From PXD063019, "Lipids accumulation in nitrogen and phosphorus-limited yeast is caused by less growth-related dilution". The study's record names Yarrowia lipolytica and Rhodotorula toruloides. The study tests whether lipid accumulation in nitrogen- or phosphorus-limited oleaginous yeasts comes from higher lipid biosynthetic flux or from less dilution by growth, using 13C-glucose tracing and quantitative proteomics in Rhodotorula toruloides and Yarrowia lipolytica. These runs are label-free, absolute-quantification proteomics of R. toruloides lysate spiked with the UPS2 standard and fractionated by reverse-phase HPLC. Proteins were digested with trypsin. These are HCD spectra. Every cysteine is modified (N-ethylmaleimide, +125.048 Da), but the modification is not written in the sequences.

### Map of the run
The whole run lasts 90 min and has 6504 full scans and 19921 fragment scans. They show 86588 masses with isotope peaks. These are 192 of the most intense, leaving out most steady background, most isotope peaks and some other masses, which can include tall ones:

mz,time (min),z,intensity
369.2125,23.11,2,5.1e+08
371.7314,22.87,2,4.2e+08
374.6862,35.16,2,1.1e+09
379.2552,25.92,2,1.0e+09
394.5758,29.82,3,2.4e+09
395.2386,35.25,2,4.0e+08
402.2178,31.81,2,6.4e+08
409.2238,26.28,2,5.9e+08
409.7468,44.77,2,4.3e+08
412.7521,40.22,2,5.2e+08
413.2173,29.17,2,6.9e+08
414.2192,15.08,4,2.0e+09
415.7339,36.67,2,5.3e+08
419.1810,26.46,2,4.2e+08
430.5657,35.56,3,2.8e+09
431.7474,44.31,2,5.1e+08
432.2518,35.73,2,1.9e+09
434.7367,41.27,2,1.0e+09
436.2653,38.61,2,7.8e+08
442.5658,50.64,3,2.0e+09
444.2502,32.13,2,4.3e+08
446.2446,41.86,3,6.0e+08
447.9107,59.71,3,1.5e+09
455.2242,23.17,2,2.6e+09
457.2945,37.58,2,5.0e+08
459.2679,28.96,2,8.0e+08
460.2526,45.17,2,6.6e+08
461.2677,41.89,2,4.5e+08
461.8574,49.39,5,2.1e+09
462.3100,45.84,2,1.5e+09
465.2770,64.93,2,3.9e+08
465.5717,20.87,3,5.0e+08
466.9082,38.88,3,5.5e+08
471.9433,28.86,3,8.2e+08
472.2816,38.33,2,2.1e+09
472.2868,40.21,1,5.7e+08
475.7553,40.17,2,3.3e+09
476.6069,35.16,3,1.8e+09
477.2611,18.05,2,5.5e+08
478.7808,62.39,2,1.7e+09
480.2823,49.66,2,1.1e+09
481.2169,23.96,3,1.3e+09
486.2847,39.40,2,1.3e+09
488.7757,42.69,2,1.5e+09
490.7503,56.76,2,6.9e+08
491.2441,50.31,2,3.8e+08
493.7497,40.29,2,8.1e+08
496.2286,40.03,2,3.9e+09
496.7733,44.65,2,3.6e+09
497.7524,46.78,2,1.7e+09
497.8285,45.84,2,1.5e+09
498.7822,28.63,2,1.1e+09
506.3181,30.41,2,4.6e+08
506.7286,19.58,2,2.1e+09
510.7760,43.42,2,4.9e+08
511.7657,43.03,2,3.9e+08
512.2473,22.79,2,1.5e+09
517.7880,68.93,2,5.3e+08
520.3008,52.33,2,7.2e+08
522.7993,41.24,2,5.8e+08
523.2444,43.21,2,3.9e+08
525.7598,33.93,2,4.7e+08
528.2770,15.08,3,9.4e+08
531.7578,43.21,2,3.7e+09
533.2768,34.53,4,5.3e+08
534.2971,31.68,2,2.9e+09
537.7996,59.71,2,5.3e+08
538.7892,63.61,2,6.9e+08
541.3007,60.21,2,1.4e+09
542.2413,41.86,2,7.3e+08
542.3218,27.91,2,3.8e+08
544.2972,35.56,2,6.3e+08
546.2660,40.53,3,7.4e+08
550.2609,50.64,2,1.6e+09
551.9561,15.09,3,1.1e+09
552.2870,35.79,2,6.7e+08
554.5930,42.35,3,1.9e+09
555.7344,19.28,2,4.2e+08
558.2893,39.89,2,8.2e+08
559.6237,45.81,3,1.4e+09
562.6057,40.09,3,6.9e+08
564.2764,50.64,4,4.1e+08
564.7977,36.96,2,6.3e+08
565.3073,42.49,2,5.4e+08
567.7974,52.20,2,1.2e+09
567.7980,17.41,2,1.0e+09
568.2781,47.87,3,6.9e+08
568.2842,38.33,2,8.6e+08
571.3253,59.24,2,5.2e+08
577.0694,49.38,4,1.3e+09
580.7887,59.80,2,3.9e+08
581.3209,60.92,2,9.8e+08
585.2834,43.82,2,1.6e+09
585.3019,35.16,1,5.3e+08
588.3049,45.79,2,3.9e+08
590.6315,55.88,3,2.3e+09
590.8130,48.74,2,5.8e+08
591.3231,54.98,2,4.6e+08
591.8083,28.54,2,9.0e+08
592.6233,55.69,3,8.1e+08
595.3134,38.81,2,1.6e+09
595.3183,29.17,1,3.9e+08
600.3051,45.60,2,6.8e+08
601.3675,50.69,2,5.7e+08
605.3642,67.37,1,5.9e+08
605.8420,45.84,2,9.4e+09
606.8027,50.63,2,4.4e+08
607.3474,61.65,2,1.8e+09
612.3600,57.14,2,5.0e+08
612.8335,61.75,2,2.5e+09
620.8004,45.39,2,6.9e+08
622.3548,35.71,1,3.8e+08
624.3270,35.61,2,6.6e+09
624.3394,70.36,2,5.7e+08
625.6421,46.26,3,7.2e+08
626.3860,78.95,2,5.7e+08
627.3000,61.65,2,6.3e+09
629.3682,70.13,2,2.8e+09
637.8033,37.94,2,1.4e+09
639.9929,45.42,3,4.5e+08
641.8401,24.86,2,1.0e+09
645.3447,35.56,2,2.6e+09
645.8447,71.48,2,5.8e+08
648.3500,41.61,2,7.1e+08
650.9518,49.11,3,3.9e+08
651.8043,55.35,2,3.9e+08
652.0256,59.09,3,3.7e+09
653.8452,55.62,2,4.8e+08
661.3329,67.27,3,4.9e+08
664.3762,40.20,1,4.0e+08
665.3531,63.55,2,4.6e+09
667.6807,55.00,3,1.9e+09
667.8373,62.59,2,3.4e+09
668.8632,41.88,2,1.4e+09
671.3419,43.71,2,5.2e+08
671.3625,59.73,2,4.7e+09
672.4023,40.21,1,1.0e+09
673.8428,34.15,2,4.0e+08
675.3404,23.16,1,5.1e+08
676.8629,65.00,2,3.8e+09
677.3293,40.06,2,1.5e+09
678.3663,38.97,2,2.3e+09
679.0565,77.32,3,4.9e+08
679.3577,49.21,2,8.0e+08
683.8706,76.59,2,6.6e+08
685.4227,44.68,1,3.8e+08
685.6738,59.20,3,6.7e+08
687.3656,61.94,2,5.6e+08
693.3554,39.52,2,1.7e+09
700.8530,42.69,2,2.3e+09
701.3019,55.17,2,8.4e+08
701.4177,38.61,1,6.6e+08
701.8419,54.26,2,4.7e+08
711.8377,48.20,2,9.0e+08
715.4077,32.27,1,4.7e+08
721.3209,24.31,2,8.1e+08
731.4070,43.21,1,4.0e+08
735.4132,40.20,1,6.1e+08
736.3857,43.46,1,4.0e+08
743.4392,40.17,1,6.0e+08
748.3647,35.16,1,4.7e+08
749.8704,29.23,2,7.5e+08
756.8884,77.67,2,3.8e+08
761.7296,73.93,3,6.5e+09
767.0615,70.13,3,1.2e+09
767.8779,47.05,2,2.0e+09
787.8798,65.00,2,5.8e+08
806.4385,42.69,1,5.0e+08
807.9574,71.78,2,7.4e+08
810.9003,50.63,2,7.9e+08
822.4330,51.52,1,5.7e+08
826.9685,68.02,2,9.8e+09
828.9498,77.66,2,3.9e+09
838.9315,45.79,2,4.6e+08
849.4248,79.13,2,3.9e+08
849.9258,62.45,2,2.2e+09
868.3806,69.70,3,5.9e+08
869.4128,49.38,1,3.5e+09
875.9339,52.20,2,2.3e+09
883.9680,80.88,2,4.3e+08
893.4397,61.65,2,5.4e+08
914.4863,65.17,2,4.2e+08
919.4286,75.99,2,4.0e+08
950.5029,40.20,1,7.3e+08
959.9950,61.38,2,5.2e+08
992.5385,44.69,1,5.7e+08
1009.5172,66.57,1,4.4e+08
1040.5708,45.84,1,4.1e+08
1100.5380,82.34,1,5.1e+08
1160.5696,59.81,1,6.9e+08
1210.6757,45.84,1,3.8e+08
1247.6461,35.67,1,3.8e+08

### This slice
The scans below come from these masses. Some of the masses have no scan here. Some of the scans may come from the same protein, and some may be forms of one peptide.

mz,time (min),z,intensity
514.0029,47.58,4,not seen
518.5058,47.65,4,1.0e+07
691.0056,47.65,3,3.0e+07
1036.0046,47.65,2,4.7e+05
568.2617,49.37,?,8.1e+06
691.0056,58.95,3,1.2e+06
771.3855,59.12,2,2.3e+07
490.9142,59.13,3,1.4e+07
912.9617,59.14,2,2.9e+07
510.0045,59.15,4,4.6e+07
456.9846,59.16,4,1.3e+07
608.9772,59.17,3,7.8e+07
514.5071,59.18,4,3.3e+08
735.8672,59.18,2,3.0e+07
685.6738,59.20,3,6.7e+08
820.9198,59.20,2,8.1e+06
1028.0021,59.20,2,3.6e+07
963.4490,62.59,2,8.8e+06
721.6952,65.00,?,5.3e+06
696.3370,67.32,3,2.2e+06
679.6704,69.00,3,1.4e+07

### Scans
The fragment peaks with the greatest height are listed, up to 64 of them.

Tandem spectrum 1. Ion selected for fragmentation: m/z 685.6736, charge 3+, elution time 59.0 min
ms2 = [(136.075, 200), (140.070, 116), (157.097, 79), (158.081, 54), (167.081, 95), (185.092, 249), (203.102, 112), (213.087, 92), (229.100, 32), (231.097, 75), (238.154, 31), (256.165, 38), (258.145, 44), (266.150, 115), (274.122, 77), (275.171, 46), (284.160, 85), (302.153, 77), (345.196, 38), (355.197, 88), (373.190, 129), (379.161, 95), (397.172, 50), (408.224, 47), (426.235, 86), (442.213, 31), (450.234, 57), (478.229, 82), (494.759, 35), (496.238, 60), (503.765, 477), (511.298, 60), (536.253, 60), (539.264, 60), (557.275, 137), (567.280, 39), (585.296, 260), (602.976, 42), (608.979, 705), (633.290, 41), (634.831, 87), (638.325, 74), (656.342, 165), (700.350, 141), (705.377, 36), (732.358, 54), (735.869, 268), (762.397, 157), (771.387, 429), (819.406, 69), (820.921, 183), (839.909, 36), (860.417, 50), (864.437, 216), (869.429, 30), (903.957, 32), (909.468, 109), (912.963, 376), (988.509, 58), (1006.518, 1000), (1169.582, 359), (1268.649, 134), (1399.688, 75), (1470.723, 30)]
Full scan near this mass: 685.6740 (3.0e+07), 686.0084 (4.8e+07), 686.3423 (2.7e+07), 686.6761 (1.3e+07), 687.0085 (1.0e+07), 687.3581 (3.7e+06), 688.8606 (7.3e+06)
Explained peaks:
| m/z | ion |
|---|---|
| 275.17 | y2 |
| 511.30 | y4 |
| 705.38 | y6 |
| 762.40 | y7 |
| 909.47 | y8 |
| 1006.52 | y9 |
| 503.77 | y9^2 |
| 1169.58 | y10 |
| 1268.65 | y11 |
| 634.83 | y11^2 |
| 1399.69 | y12 |
| 700.35 | y12^2 |
| 1470.72 | y13 |
| 735.87 | y13^2 |
| 771.39 | y14^2 |
| 820.92 | y15^2 |
| 864.44 | y16^2 |
| 912.96 | y17^2 |
| 608.98 | y17^3 |
| 231.10 | b2 |
| 258.15 | y2-NH3 |
| 373.19 | y7-NH3^2 |
| 903.96 | y17-H2O^2 |
| 213.09 | b2-H2O |
| 397.17 | b4-H2O |
| 496.24 | b5-H2O |
| 567.28 | b6-H2O |
| 203.10 | a2 |
| 157.10 | internal PS-CO |
| 167.08 | internal PS-H2O |
| 185.09 | internal PS |
| 266.15 | internal PSV-H2O |
| 274.12 | internal AAM |
| 284.16 | internal PSV |
| 302.15 | internal AMV |
| 355.20 | internal PSVA |
| 426.24 | internal PSVAA |
| 557.28 | internal PSVAAM |
| 633.29 | internal PFGGHH |
| 136.08 | imm. Y |
Best match: ETPSVAAMVYPFGGHHVQK [confident]
From: ATP-citrate synthase (FGENESH: predicted gene_11.31, A0A0K3CJ29)

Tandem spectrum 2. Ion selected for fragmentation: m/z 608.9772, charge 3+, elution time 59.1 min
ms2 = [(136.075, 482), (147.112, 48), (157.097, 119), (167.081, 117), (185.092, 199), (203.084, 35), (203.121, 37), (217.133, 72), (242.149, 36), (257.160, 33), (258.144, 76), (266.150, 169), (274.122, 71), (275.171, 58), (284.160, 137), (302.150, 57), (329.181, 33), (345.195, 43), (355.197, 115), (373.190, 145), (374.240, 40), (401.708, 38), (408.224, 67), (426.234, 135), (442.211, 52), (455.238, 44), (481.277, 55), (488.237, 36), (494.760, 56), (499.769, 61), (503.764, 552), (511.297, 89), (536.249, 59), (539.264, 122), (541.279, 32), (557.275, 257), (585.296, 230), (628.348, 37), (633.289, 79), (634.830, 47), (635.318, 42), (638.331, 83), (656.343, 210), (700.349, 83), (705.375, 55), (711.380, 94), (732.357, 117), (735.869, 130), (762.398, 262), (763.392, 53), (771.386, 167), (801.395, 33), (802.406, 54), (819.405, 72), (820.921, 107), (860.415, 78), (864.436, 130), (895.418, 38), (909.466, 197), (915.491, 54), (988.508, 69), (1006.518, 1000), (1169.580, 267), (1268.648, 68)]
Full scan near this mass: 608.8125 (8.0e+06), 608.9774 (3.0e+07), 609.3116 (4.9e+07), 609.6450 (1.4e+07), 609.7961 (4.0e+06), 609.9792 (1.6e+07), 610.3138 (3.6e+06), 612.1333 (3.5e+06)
Compared with scan 1, the neutral mass is about 230.09 Da lighter. The two peak together, so the shorter may have broken off the longer in the ion source. Shared peaks include that scan's y10, y11, y11^2, y12^2, y13^2, y14^2, y15^2 and y16^2.
Explained peaks:
| m/z | ion |
|---|---|
| 147.11 | y1 |
| 275.17 | y2 |
| 374.24 | y3 |
| 511.30 | y4 |
| 705.38 | y6 |
| 762.40 | y7 |
| 909.47 | y8 |
| 455.24 | y8^2 |
| 1006.52 | y9 |
| 503.76 | y9^2 |
| 1169.58 | y10 |
| 585.30 | y10^2 |
| 1268.65 | y11 |
| 634.83 | y11^2 |
| 700.35 | y12^2 |
| 735.87 | y13^2 |
| 771.39 | y14^2 |
| 820.92 | y15^2 |
| 864.44 | y16^2 |
| 185.09 | b2 |
| 284.16 | b3 |
| 355.20 | b4 |
| 426.23 | b5 |
| 557.28 | b6 |
| 656.34 | b7 |
| 819.41 | b8 |
| 257.16 | y2-H2O |
| 258.14 | y2-NH3 |
| 373.19 | y7-NH3^2 |
| 167.08 | b2-H2O |
| 266.15 | b3-H2O |
| 408.22 | b5-H2O |
| 539.26 | b6-H2O |
| 638.33 | b7-H2O |
| 801.40 | b8-H2O |
| 157.10 | a2 |
| 628.35 | a7 |
| 203.08 | internal AM |
| 242.15 | internal VAA |
| 274.12 | internal AAM |
| 302.15 | internal AMV |
| 329.18 | internal SVAA |
| 633.29 | internal PFGGHH |
| 136.08 | imm. Y |
Best match: PSVAAMVYPFGGHHVQK [confident]
From: ATP-citrate synthase (FGENESH: predicted gene_11.31, A0A0K3CJ29)

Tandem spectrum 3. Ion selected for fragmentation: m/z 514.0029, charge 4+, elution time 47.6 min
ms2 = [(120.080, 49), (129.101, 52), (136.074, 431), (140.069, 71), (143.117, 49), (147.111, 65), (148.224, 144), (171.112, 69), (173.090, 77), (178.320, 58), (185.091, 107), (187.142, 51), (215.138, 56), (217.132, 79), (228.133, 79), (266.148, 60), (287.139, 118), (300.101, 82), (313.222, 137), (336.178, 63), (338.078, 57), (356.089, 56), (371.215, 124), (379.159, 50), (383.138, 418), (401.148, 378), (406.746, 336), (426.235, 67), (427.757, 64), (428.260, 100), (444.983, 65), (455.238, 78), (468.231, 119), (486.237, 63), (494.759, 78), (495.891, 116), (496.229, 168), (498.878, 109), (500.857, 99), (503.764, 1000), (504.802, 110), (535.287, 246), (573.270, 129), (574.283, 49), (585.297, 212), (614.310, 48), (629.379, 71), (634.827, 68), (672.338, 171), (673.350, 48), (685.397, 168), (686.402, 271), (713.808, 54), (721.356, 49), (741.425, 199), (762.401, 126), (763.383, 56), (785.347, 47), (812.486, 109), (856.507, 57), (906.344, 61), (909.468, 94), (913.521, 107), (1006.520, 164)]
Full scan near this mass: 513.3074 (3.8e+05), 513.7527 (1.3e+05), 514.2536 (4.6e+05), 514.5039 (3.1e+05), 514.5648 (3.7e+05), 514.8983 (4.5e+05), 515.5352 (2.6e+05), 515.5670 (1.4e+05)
Explained peaks:
| m/z | ion |
|---|---|
| 147.11 | y1 |
| 762.40 | y7 |
| 909.47 | y8 |
| 455.24 | y8^2 |
| 1006.52 | y9 |
| 503.76 | y9^2 |
| 336.18 | y9^3 |
| 585.30 | y10^2 |
| 634.83 | y11^2 |
| 614.31 | y17^3 |
| 785.35 | b8 |
| 129.10 | y1-H2O |
| 379.16 | b4-H2O |
| 185.09 | a2 |
| 426.24 | internal PSVAA |
| 496.23 | internal PFGGH |
| 573.27 | internal PSVAAM[Oxidation] |
| 120.08 | imm. F |
| 136.07 | imm. Y |
Best match: [Glu->pyro-Glu]-ETPSVAAM[Oxidation]VYPFGGHHVQK [doubtful]
From: ATP-citrate synthase (FGENESH: predicted gene_11.31, A0A0K3CJ29), if the peptide is right

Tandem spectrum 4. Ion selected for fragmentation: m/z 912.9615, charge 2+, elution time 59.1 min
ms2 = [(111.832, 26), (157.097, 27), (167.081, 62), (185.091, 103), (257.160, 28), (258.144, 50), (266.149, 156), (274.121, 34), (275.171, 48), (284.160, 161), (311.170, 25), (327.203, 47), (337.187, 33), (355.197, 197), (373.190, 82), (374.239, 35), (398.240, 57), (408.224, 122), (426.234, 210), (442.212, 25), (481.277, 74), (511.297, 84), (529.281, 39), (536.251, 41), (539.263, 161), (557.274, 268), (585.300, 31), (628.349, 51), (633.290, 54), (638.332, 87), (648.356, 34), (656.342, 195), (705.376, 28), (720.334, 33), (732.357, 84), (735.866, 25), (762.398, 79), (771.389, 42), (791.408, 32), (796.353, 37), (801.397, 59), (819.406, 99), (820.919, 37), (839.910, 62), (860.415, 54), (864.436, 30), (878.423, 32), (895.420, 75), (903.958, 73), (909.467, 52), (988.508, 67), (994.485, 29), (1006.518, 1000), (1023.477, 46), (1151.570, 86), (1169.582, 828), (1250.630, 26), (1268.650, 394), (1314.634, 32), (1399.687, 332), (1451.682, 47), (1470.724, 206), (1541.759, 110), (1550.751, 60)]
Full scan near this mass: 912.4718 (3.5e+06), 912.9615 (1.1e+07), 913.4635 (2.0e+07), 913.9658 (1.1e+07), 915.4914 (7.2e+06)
Same neutral mass as scan 2, in a different charge state and at about the same time. The peaks in common include scan 2's y9, y10, y10^2, y11, y13^2, y14^2, y15^2 and y16^2.
Explained peaks:
| m/z | ion |
|---|---|
| 275.17 | y2 |
| 374.24 | y3 |
| 511.30 | y4 |
| 648.36 | y5 |
| 705.38 | y6 |
| 762.40 | y7 |
| 909.47 | y8 |
| 1006.52 | y9 |
| 1169.58 | y10 |
| 585.30 | y10^2 |
| 1268.65 | y11 |
| 1399.69 | y12 |
| 1470.72 | y13 |
| 735.87 | y13^2 |
| 1541.76 | y14 |
| 771.39 | y14^2 |
| 820.92 | y15^2 |
| 864.44 | y16^2 |
| 185.09 | b2 |
| 284.16 | b3 |
| 355.20 | b4 |
| 426.23 | b5 |
| 557.27 | b6 |
| 656.34 | b7 |
| 819.41 | b8 |
| 1314.63 | b13 |
| 1451.68 | b14 |
| 1550.75 | b15 |
| 839.91 | b16^2 |
| 257.16 | y2-H2O |
| 258.14 | y2-NH3 |
| 167.08 | b2-H2O |
| 266.15 | b3-H2O |
| 337.19 | b4-H2O |
| 408.22 | b5-H2O |
| 539.26 | b6-H2O |
| 638.33 | b7-H2O |
| 801.40 | b8-H2O |
| 157.10 | a2 |
| 327.20 | a4 |
| 398.24 | a5 |
| 529.28 | a6 |
| 628.35 | a7 |
| 791.41 | a8 |
| 903.96 | precursor-H2O^2 |
| 274.12 | internal AAM |
| 373.19 | internal VAAM |
| 633.29 | internal PFGGHH |
Best match: PSVAAMVYPFGGHHVQK [confident]
From: ATP-citrate synthase (FGENESH: predicted gene_11.31, A0A0K3CJ29)

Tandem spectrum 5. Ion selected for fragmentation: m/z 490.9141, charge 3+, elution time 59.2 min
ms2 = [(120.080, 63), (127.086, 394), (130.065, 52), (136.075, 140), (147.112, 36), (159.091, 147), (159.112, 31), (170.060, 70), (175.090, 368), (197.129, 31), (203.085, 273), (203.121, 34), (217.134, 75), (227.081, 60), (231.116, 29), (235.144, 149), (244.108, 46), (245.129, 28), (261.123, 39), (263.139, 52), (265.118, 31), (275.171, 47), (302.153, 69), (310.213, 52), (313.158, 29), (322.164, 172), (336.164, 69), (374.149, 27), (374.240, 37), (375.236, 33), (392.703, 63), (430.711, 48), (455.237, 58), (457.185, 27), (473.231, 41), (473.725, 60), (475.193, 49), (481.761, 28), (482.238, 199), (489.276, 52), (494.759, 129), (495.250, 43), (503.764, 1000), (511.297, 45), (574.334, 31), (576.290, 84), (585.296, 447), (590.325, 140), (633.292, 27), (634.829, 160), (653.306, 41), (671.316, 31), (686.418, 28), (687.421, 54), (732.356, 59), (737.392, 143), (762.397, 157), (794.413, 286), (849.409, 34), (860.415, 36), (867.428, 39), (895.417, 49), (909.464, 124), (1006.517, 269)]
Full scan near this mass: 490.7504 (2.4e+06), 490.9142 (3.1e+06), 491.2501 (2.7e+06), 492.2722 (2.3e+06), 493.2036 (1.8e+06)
Relative to scan 4, the neutral mass is about 354.19 Da lighter. The two peak together, so the shorter may have broken off the longer in the ion source. Shared peaks include that scan's y2, y3, y4, y7, y8, y9 and y10^2. Shifted by that mass: scan 4's b6 to 203.09 (b2 here), b7 to 302.15 (b3 here).
Explained peaks:
| m/z | ion |
|---|---|
| 147.11 | y1 |
| 275.17 | y2 |
| 374.24 | y3 |
| 511.30 | y4 |
| 762.40 | y7 |
| 909.46 | y8 |
| 455.24 | y8^2 |
| 1006.52 | y9 |
| 503.76 | y9^2 |
| 585.30 | y10^2 |
| 634.83 | y11^2 |
| 203.09 | b2 |
| 302.15 | b3 |
| 495.25 | y9-NH3^2 |
| 175.09 | a2 |
| 203.12 | internal MV-CO |
| 217.13 | internal PF-CO |
| 231.12 | internal MV |
| 235.14 | internal VY-CO |
| 245.13 | internal PF |
| 261.12 | internal YP |
| 263.14 | internal VY |
| 633.29 | internal PFGGHH |
| 120.08 | imm. F |
| 136.08 | imm. Y |
Best match: AMVYPFGGHHVQK [confident]
From: ATP-citrate synthase (FGENESH: predicted gene_11.31, A0A0K3CJ29)

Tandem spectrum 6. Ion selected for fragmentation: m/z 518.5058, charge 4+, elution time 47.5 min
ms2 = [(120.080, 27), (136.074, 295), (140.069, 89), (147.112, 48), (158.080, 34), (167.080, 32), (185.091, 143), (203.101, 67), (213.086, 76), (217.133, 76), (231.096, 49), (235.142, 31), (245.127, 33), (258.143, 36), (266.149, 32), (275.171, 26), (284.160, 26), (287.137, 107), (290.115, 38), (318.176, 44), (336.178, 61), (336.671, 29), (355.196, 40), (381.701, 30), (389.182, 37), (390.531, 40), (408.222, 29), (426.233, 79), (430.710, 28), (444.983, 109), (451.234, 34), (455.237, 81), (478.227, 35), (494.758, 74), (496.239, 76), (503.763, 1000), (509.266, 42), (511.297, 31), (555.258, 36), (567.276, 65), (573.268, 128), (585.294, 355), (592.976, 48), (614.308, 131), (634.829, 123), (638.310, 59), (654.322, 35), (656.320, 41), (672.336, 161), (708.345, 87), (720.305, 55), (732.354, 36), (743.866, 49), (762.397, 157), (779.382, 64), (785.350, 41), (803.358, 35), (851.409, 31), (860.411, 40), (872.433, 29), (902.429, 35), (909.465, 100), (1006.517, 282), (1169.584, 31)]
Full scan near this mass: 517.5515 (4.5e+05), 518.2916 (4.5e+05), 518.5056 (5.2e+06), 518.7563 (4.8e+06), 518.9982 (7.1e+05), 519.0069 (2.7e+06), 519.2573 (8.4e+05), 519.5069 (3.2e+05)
Against scan 1, this peptide measures about 16.00 Da heavier. The peaks in common include scan 1's y2, y4, y7, y8, y9, y9^2, y10 and y11^2. Shifted by that mass, divided by the ion's charge: that scan's y12^2 to 708.35, y13^2 to 743.87, y14^2 to 779.38, y16^2 to 872.43, y17^3 to 614.31.
Explained peaks:
| m/z | ion |
|---|---|
| 147.11 | y1 |
| 275.17 | y2 |
| 511.30 | y4 |
| 762.40 | y7 |
| 381.70 | y7^2 |
| 909.47 | y8 |
| 455.24 | y8^2 |
| 1006.52 | y9 |
| 503.76 | y9^2 |
| 336.18 | y9^3 |
| 1169.58 | y10 |
| 390.53 | y10^3 |
| 634.83 | y11^2 |
| 708.35 | y12^2 |
| 743.87 | y13^2 |
| 779.38 | y14^2 |
| 872.43 | y16^2 |
| 614.31 | y17^3 |
| 231.10 | b2 |
| 656.32 | b7 |
| 803.36 | b8 |
| 902.43 | b9 |
| 258.14 | y2-NH3 |
| 213.09 | b2-H2O |
| 567.28 | b6-H2O |
| 638.31 | b7-H2O |
| 785.35 | b8-H2O |
| 203.10 | a2 |
| 167.08 | internal PS-H2O |
| 185.09 | internal PS |
| 217.13 | internal PF-CO |
| 245.13 | internal PF |
| 266.15 | internal PSV-H2O |
| 284.16 | internal PSV |
| 290.12 | internal AAM[Oxidation] |
| 355.20 | internal PSVA |
| 389.18 | internal VAAM[Oxidation] |
| 426.23 | internal PSVAA |
| 573.27 | internal PSVAAM[Oxidation] |
| 120.08 | imm. F |
| 136.07 | imm. Y |
Best match: ETPSVAAM[Oxidation]VYPFGGHHVQK [confident]
From: ATP-citrate synthase (FGENESH: predicted gene_11.31, A0A0K3CJ29)

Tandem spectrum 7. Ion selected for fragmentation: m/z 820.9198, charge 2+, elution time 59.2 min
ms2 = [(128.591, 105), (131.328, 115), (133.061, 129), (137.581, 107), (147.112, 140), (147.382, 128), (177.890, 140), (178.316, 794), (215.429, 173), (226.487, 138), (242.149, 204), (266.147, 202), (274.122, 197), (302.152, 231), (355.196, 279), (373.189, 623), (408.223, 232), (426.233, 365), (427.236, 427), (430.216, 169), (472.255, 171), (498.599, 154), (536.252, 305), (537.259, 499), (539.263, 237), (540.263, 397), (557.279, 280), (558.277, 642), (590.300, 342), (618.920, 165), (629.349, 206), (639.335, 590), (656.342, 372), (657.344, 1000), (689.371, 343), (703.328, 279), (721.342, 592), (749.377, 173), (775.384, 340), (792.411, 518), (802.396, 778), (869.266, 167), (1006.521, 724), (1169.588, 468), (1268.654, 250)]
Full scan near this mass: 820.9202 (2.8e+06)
Against scan 5, the neutral mass is about 170.10 Da heavier. The peaks in common include scan 5's y1 and y9. Moved by the same mass: that scan's b2 to 373.19 (b4 here), b3 to 472.26 (b5 here).
Explained peaks:
| m/z | ion |
|---|---|
| 147.11 | y1 |
| 1006.52 | y9 |
| 1169.59 | y10 |
| 1268.65 | y11 |
| 242.15 | b3 |
| 373.19 | b4 |
| 472.26 | b5 |
Best match: VAAMVYPFGGHHVQK [leaning]
From: ATP-citrate synthase (FGENESH: predicted gene_11.31, A0A0K3CJ29), if the peptide is right

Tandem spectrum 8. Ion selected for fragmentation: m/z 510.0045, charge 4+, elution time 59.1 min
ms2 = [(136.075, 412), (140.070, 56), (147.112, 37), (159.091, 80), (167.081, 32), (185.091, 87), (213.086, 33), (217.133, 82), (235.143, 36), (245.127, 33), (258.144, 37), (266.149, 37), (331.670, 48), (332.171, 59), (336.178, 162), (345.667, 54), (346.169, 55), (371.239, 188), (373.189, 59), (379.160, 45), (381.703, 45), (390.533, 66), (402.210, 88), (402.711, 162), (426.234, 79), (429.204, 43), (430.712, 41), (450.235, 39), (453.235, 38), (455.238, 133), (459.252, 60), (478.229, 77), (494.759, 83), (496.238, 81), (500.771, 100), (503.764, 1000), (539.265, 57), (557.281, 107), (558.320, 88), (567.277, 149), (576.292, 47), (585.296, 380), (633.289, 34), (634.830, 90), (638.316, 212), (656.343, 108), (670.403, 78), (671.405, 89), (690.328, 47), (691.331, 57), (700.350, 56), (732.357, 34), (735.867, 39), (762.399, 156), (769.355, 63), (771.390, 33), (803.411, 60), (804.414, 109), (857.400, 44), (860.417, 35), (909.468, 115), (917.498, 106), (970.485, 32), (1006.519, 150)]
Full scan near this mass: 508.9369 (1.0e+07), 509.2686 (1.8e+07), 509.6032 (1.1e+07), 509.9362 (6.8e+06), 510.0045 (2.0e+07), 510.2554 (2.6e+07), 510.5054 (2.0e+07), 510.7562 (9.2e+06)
Against scan 1, this peptide measures about 18.01 Da lighter. The peaks in common include that scan's y7, y8, y9, y9^2, y11^2, y12^2, y13^2 and y14^2. Moved by the same mass: that scan's b2 to 213.09.
Explained peaks:
| m/z | ion |
|---|---|
| 147.11 | y1 |
| 762.40 | y7 |
| 381.70 | y7^2 |
| 909.47 | y8 |
| 455.24 | y8^2 |
| 1006.52 | y9 |
| 503.76 | y9^2 |
| 336.18 | y9^3 |
| 585.30 | y10^2 |
| 390.53 | y10^3 |
| 634.83 | y11^2 |
| 700.35 | y12^2 |
| 735.87 | y13^2 |
| 771.39 | y14^2 |
| 213.09 | b2 |
| 496.24 | b5 |
| 567.28 | b6 |
| 638.32 | b7 |
| 769.36 | b8 |
| 258.14 | y2-NH3 |
| 373.19 | y7-NH3^2 |
| 379.16 | b4-H2O |
| 478.23 | b5-H2O |
| 185.09 | a2 |
| 217.13 | internal PF-CO |
| 245.13 | internal PF |
| 426.23 | internal PSVAA |
| 633.29 | internal PFGGHH |
| 136.08 | imm. Y |
Best match: [Glu->pyro-Glu]-ETPSVAAMVYPFGGHHVQK [leaning]
From: ATP-citrate synthase (FGENESH: predicted gene_11.31, A0A0K3CJ29), if the peptide is right

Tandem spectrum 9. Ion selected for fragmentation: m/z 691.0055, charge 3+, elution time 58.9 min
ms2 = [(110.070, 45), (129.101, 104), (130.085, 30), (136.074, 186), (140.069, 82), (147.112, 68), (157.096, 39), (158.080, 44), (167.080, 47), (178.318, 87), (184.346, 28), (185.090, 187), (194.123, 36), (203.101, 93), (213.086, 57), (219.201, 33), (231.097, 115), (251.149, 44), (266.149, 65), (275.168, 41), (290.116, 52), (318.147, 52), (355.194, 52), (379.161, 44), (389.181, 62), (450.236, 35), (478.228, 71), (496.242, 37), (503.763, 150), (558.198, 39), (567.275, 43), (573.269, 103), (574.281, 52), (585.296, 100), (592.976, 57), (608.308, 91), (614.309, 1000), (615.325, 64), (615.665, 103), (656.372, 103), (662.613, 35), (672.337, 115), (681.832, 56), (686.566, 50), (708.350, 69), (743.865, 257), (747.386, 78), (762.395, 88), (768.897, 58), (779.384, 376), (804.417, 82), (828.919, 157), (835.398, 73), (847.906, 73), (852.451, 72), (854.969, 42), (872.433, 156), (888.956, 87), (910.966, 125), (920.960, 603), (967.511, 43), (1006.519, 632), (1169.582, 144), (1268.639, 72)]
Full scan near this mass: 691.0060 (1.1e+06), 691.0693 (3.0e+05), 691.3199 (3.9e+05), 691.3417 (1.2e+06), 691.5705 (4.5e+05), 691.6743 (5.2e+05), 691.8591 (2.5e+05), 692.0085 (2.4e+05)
Same neutral mass as scan 6, at another charge, but 11 min later. Shared peaks include scan 6's y9, y9^2, y10, y12^2, y13^2, y14^2, y16^2 and y17^3.
Explained peaks:
| m/z | ion |
|---|---|
| 147.11 | y1 |
| 275.17 | y2 |
| 762.40 | y7 |
| 1006.52 | y9 |
| 503.76 | y9^2 |
| 1169.58 | y10 |
| 1268.64 | y11 |
| 708.35 | y12^2 |
| 743.87 | y13^2 |
| 779.38 | y14^2 |
| 828.92 | y15^2 |
| 872.43 | y16^2 |
| 920.96 | y17^2 |
| 614.31 | y17^3 |
| 231.10 | b2 |
| 129.10 | y1-H2O |
| 130.09 | y1-NH3 |
| 747.39 | y14-CH4SO^2 |
| 888.96 | y17-CH4SO^2 |
| 213.09 | b2-H2O |
| 496.24 | b5-H2O |
| 567.28 | b6-H2O |
| 203.10 | a2 |
| 157.10 | internal PS-CO |
| 167.08 | internal PS-H2O |
| 185.09 | internal PS |
| 290.12 | internal AAM[Oxidation] |
| 318.15 | internal AM[Oxidation]V |
| 355.19 | internal PSVA |
| 573.27 | internal PSVAAM[Oxidation] |
| 110.07 | imm. H |
| 136.07 | imm. Y |
Best match: ETPSVAAM[Oxidation]VYPFGGHHVQK [confident]
From: ATP-citrate synthase (FGENESH: predicted gene_11.31, A0A0K3CJ29)

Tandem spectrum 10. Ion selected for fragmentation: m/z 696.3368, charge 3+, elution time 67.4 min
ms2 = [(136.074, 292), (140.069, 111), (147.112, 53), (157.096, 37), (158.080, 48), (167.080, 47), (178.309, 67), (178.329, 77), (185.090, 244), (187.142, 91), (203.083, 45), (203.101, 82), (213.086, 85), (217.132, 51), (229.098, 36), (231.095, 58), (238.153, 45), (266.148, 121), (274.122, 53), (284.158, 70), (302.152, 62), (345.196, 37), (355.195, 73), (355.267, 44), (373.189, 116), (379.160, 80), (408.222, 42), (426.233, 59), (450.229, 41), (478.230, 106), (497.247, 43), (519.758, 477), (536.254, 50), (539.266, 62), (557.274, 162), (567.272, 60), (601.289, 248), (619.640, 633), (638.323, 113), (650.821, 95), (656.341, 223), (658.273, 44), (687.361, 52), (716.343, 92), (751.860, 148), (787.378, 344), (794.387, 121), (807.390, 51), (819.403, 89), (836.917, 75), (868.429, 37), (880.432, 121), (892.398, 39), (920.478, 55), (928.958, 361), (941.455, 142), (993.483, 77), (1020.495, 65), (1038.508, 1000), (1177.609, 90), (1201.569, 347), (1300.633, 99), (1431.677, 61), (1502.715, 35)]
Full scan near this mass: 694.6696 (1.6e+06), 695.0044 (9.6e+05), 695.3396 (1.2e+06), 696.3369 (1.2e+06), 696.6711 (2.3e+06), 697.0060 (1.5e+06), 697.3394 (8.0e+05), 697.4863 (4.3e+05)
Explained peaks: none
Best match: unassigned

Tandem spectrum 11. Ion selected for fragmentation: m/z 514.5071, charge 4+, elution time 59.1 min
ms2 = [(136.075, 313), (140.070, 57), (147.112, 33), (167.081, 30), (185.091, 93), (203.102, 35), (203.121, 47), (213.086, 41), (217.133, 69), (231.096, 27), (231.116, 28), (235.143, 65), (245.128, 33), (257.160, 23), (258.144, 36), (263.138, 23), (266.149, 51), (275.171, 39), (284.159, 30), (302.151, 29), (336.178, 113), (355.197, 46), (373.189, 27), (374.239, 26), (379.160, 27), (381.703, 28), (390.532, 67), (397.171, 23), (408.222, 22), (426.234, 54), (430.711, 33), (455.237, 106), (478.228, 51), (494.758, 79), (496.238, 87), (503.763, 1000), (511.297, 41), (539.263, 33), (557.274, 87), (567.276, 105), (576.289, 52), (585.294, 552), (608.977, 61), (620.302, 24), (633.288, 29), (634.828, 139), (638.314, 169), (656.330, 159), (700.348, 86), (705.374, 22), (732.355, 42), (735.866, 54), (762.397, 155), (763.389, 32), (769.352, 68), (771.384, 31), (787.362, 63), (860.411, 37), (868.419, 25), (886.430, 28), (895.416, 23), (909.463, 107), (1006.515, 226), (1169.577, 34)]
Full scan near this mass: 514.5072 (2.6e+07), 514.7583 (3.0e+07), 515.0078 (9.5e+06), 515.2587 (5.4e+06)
The same neutral mass as scan 1, at another charge and at about the same time. Shared peaks include that scan's y9, y9^2, y10, y11^2, y12^2, y13^2, y14^2 and y17^3.
Explained peaks:
| m/z | ion |
|---|---|
| 147.11 | y1 |
| 275.17 | y2 |
| 374.24 | y3 |
| 511.30 | y4 |
| 705.37 | y6 |
| 762.40 | y7 |
| 381.70 | y7^2 |
| 909.46 | y8 |
| 455.24 | y8^2 |
| 1006.52 | y9 |
| 503.76 | y9^2 |
| 336.18 | y9^3 |
| 1169.58 | y10 |
| 390.53 | y10^3 |
| 634.83 | y11^2 |
| 700.35 | y12^2 |
| 735.87 | y13^2 |
| 771.38 | y14^2 |
| 608.98 | y17^3 |
| 231.10 | b2 |
| 787.36 | b8 |
| 886.43 | b9 |
| 257.16 | y2-H2O |
| 258.14 | y2-NH3 |
| 373.19 | y7-NH3^2 |
| 213.09 | b2-H2O |
| 397.17 | b4-H2O |
| 496.24 | b5-H2O |
| 567.28 | b6-H2O |
| 638.31 | b7-H2O |
| 769.35 | b8-H2O |
| 868.42 | b9-H2O |
| 203.10 | a2 |
| 167.08 | internal PS-H2O |
| 185.09 | internal PS |
| 203.12 | internal MV-CO |
| 217.13 | internal PF-CO |
| 231.12 | internal MV |
| 235.14 | internal VY-CO |
| 245.13 | internal PF |
| 263.14 | internal VY |
| 266.15 | internal PSV-H2O |
| 284.16 | internal PSV |
| 302.15 | internal AMV |
| 355.20 | internal PSVA |
| 426.23 | internal PSVAA |
| 557.27 | internal PSVAAM |
| 633.29 | internal PFGGHH |
| 136.08 | imm. Y |
Best match: ETPSVAAMVYPFGGHHVQK [confident]
From: ATP-citrate synthase (FGENESH: predicted gene_11.31, A0A0K3CJ29)

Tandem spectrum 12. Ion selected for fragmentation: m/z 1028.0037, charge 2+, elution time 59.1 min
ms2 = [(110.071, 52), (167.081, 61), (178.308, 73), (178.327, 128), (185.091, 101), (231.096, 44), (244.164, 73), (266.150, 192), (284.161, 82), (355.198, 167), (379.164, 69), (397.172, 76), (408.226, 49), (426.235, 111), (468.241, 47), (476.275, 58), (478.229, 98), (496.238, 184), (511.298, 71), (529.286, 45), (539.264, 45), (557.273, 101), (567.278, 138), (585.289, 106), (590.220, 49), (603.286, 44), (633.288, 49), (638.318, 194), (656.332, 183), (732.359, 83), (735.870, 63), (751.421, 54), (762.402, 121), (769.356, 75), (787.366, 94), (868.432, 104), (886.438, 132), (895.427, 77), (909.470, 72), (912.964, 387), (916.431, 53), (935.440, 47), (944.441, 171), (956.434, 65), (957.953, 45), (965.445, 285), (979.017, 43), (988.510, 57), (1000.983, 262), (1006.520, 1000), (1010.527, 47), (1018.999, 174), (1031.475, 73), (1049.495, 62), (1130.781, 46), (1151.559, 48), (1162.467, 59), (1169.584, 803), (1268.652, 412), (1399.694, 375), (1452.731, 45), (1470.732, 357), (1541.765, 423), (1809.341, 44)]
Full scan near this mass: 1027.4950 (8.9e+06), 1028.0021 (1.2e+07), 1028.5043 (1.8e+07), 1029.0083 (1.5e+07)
Same neutral mass as scan 1, in a different charge state and at about the same time. Shared peaks include that scan's y8, y9, y10, y11, y12, y13, y13^2 and y17^2.
Explained peaks:
| m/z | ion |
|---|---|
| 511.30 | y4 |
| 762.40 | y7 |
| 909.47 | y8 |
| 1006.52 | y9 |
| 1169.58 | y10 |
| 1268.65 | y11 |
| 1399.69 | y12 |
| 1470.73 | y13 |
| 735.87 | y13^2 |
| 1541.77 | y14 |
| 912.96 | y17^2 |
| 231.10 | b2 |
| 585.29 | b6 |
| 656.33 | b7 |
| 787.37 | b8 |
| 886.44 | b9 |
| 1049.50 | b10 |
| 397.17 | b4-H2O |
| 496.24 | b5-H2O |
| 567.28 | b6-H2O |
| 638.32 | b7-H2O |
| 769.36 | b8-H2O |
| 1019.00 | precursor-H2O^2 |
| 167.08 | internal PS-H2O |
| 185.09 | internal PS |
| 266.15 | internal PSV-H2O |
| 284.16 | internal PSV |
| 355.20 | internal PSVA |
| 426.24 | internal PSVAA |
| 557.27 | internal PSVAAM |
| 633.29 | internal PFGGHH |
| 110.07 | imm. H |
Best match: ETPSVAAMVYPFGGHHVQK [confident]
From: ATP-citrate synthase (FGENESH: predicted gene_11.31, A0A0K3CJ29)

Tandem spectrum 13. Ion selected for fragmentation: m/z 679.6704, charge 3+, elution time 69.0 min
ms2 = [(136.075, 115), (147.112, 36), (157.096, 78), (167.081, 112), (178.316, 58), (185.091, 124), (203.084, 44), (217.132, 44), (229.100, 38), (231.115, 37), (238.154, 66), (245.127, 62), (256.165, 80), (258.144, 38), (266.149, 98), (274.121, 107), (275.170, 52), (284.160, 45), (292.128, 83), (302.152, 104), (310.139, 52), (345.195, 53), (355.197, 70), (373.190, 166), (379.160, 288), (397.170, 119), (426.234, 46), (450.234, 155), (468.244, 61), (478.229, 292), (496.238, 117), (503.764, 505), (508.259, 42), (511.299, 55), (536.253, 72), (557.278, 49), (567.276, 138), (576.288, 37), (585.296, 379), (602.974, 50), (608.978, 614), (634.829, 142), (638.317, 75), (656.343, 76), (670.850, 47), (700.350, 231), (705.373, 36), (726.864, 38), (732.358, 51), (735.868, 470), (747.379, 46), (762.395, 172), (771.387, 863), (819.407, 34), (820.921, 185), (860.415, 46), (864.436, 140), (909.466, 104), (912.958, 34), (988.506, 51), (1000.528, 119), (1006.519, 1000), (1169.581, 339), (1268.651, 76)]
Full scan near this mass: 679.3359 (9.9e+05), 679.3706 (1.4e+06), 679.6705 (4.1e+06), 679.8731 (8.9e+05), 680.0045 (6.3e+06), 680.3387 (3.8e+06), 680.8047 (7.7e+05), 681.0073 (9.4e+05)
Relative to scan 12, the neutral mass is about 18.00 Da lighter. Shared peaks include that scan's y4, y7, y8, y9, y10, y11, y13^2 and y17^2. Moved by the same mass: scan 12's b6 to 567.28, b7 to 638.32.
Explained peaks:
| m/z | ion |
|---|---|
| 147.11 | y1 |
| 275.17 | y2 |
| 511.30 | y4 |
| 705.37 | y6 |
| 762.40 | y7 |
| 909.47 | y8 |
| 1006.52 | y9 |
| 503.76 | y9^2 |
| 1169.58 | y10 |
| 585.30 | y10^2 |
| 1268.65 | y11 |
| 634.83 | y11^2 |
| 700.35 | y12^2 |
| 735.87 | y13^2 |
| 771.39 | y14^2 |
| 820.92 | y15^2 |
| 864.44 | y16^2 |
| 912.96 | y17^2 |
| 608.98 | y17^3 |
| 310.14 | b3 |
| 397.17 | b4 |
| 496.24 | b5 |
| 567.28 | b6 |
| 638.32 | b7 |
| 258.14 | y2-NH3 |
| 373.19 | y7-NH3^2 |
| 292.13 | b3-H2O |
| 379.16 | b4-H2O |
| 478.23 | b5-H2O |
| 185.09 | a2 |
| 468.24 | a5 |
| 203.08 | internal AM |
| 217.13 | internal PF-CO |
| 231.12 | internal MV |
| 245.13 | internal PF |
| 266.15 | internal PSV-H2O |
| 274.12 | internal AAM |
| 284.16 | internal PSV |
| 302.15 | internal AMV |
| 355.20 | internal PSVA |
| 426.23 | internal PSVAA |
| 557.28 | internal PSVAAM |
| 136.08 | imm. Y |
Best match: [Glu->pyro-Glu]-ETPSVAAMVYPFGGHHVQK [leaning]
From: ATP-citrate synthase (FGENESH: predicted gene_11.31, A0A0K3CJ29), if the peptide is right

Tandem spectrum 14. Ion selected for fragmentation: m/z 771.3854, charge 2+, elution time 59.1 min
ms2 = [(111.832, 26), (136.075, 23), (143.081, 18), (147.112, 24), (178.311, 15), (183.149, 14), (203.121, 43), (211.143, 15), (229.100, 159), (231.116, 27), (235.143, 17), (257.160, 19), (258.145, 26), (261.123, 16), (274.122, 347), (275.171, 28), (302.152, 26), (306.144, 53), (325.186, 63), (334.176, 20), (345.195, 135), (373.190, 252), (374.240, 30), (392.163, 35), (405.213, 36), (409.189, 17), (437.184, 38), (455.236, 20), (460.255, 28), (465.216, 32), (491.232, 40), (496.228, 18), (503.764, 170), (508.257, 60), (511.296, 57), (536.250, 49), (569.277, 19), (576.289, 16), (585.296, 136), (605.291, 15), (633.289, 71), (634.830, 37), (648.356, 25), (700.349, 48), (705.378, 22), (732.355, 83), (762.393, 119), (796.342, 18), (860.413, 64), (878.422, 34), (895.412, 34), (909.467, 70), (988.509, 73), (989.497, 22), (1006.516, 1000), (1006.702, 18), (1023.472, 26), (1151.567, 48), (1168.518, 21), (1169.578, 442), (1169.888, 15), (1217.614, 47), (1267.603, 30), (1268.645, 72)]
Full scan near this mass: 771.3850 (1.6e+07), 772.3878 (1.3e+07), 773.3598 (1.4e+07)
Against scan 5, this peptide measures about 71.04 Da heavier. The two peak together, so the shorter may have broken off the longer in the ion source. Recurring here: scan 5's y4, y7, y8, y8^2, y9, y9^2, y10^2 and y11^2. Shifted by that mass: that scan's b2 to 274.12 (b3 here), b3 to 373.19 (b4 here).
Explained peaks:
| m/z | ion |
|---|---|
| 147.11 | y1 |
| 275.17 | y2 |
| 374.24 | y3 |
| 511.30 | y4 |
| 648.36 | y5 |
| 705.38 | y6 |
| 762.39 | y7 |
| 909.47 | y8 |
| 455.24 | y8^2 |
| 1006.52 | y9 |
| 503.76 | y9^2 |
| 1169.58 | y10 |
| 585.30 | y10^2 |
| 1268.65 | y11 |
| 634.83 | y11^2 |
| 700.35 | y12^2 |
| 143.08 | b2 |
| 274.12 | b3 |
| 373.19 | b4 |
| 536.25 | b5 |
| 1267.60 | b12 |
| 257.16 | y2-H2O |
| 258.15 | y2-NH3 |
| 989.50 | y9-NH3 |
| 345.20 | a4 |
| 508.26 | a5 |
| 203.12 | internal MV-CO |
| 231.12 | internal MV |
| 261.12 | internal YP |
| 302.15 | internal AMV |
| 465.22 | internal AMVY |
| 491.23 | internal MVYP |
| 496.23 | internal PFGGH |
| 633.29 | internal PFGGHH |
| 136.08 | imm. Y |
Best match: AAMVYPFGGHHVQK [confident]
From: ATP-citrate synthase (FGENESH: predicted gene_11.31, A0A0K3CJ29)

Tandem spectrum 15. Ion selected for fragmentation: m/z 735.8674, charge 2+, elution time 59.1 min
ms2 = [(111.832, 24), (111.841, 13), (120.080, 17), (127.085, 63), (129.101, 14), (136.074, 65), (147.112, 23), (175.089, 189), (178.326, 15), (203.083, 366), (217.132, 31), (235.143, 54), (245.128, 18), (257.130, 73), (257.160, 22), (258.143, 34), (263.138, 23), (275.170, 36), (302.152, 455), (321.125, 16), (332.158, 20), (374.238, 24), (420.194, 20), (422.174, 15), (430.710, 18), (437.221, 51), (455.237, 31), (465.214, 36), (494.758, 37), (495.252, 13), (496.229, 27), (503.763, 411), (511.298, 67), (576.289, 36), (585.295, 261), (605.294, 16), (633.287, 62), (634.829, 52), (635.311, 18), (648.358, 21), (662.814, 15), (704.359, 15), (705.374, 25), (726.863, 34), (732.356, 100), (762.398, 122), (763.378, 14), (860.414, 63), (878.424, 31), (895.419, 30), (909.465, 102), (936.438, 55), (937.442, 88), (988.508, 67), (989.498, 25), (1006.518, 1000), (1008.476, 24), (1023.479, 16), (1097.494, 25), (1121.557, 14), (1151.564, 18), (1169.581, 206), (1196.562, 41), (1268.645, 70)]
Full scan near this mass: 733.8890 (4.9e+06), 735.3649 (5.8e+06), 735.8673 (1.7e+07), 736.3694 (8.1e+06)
The same neutral mass as scan 5, at another charge and at about the same time. The peaks in common include scan 5's y4, y7, y8, y8^2, y9, y9^2, y10^2 and y11^2.
Explained peaks:
| m/z | ion |
|---|---|
| 147.11 | y1 |
| 275.17 | y2 |
| 374.24 | y3 |
| 511.30 | y4 |
| 648.36 | y5 |
| 705.37 | y6 |
| 762.40 | y7 |
| 909.47 | y8 |
| 455.24 | y8^2 |
| 1006.52 | y9 |
| 503.76 | y9^2 |
| 1169.58 | y10 |
| 585.30 | y10^2 |
| 1268.65 | y11 |
| 634.83 | y11^2 |
| 203.08 | b2 |
| 302.15 | b3 |
| 465.21 | b4 |
| 1097.49 | b10 |
| 1196.56 | b11 |
| 662.81 | b12^2 |
| 129.10 | y1-H2O |
| 257.16 | y2-H2O |
| 258.14 | y2-NH3 |
| 989.50 | y9-NH3 |
| 495.25 | y9-NH3^2 |
| 175.09 | a2 |
| 437.22 | a4 |
| 726.86 | precursor-H2O^2 |
| 217.13 | internal PF-CO |
| 235.14 | internal VY-CO |
| 245.13 | internal PF |
| 263.14 | internal VY |
| 496.23 | internal PFGGH |
| 633.29 | internal PFGGHH |
| 120.08 | imm. F |
| 136.07 | imm. Y |
Best match: AMVYPFGGHHVQK [confident]
From: ATP-citrate synthase (FGENESH: predicted gene_11.31, A0A0K3CJ29)

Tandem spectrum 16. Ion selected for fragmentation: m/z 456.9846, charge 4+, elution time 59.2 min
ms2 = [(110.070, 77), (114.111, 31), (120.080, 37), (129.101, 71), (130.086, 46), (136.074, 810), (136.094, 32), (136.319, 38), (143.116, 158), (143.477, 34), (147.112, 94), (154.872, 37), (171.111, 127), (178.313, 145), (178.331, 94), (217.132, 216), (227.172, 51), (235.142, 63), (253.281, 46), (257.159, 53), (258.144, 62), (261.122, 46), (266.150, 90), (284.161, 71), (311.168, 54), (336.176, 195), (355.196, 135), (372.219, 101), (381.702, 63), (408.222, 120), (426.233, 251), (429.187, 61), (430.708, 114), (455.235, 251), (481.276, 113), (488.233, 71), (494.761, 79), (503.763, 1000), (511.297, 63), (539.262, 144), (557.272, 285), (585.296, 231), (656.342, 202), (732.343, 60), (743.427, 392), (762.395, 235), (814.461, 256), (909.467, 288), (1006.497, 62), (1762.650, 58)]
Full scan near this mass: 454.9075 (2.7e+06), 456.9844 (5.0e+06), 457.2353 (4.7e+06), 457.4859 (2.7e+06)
The same neutral mass as scan 2, in a different charge state and at about the same time. Recurring here: that scan's b7, y1, y4, y7, y8, y8^2, y9^2 and y10^2.
Explained peaks:
| m/z | ion |
|---|---|
| 147.11 | y1 |
| 511.30 | y4 |
| 762.40 | y7 |
| 381.70 | y7^2 |
| 909.47 | y8 |
| 455.24 | y8^2 |
| 503.76 | y9^2 |
| 336.18 | y9^3 |
| 585.30 | y10^2 |
| 284.16 | b3 |
| 355.20 | b4 |
| 426.23 | b5 |
| 557.27 | b6 |
| 656.34 | b7 |
| 129.10 | y1-H2O |
| 130.09 | y1-NH3 |
| 257.16 | y2-H2O |
| 258.14 | y2-NH3 |
| 266.15 | b3-H2O |
| 408.22 | b5-H2O |
| 539.26 | b6-H2O |
| 143.12 | internal VA-CO |
| 171.11 | internal VA |
| 261.12 | internal YP |
| 110.07 | imm. H |
| 120.08 | imm. F |
| 136.07 | imm. Y |
Best match: PSVAAMVYPFGGHHVQK [confident]
From: ATP-citrate synthase (FGENESH: predicted gene_11.31, A0A0K3CJ29)

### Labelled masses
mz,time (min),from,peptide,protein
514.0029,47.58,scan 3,[Glu->pyro-Glu]-ETPSVAAM[Oxidation]VYPFGGHHVQK (only a guess),"ATP-citrate synthase (A0A0K3CJ29), if the peptide is right"
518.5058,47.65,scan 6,ETPSVAAM[Oxidation]VYPFGGHHVQK,ATP-citrate synthase (A0A0K3CJ29)
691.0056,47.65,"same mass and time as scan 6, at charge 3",ETPSVAAM[Oxidation]VYPFGGHHVQK,ATP-citrate synthase (A0A0K3CJ29)
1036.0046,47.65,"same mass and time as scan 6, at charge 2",ETPSVAAM[Oxidation]VYPFGGHHVQK,ATP-citrate synthase (A0A0K3CJ29)
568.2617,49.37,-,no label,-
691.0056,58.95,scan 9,ETPSVAAM[Oxidation]VYPFGGHHVQK,ATP-citrate synthase (A0A0K3CJ29)
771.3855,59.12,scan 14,AAMVYPFGGHHVQK,ATP-citrate synthase (A0A0K3CJ29)
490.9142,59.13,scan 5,AMVYPFGGHHVQK,ATP-citrate synthase (A0A0K3CJ29)
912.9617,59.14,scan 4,PSVAAMVYPFGGHHVQK,ATP-citrate synthase (A0A0K3CJ29)
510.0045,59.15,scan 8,[Glu->pyro-Glu]-ETPSVAAMVYPFGGHHVQK (uncertain),"ATP-citrate synthase (A0A0K3CJ29), if the peptide is right"
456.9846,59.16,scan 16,PSVAAMVYPFGGHHVQK,ATP-citrate synthase (A0A0K3CJ29)
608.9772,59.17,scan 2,PSVAAMVYPFGGHHVQK,ATP-citrate synthase (A0A0K3CJ29)
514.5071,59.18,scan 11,ETPSVAAMVYPFGGHHVQK,ATP-citrate synthase (A0A0K3CJ29)
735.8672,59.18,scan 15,AMVYPFGGHHVQK,ATP-citrate synthase (A0A0K3CJ29)
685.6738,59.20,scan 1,ETPSVAAMVYPFGGHHVQK,ATP-citrate synthase (A0A0K3CJ29)
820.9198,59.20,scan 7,VAAMVYPFGGHHVQK (uncertain),"ATP-citrate synthase (A0A0K3CJ29), if the peptide is right"
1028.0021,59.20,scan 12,ETPSVAAMVYPFGGHHVQK,ATP-citrate synthase (A0A0K3CJ29)
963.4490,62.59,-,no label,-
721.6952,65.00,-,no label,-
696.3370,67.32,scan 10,no label,-
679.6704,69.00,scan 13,[Glu->pyro-Glu]-ETPSVAAMVYPFGGHHVQK (uncertain),"ATP-citrate synthase (A0A0K3CJ29), if the peptide is right"

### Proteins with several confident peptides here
- Scans 1, 2, 4, 5, 6, 9, 11, 12, 14, 15 and 16: 4 peptides of ATP-citrate synthase (FGENESH: predicted gene_11.31, A0A0K3CJ29). These scans cover residues 572-590 of its 1157 residues. Scans 3, 7, 8 and 13 may belong here too.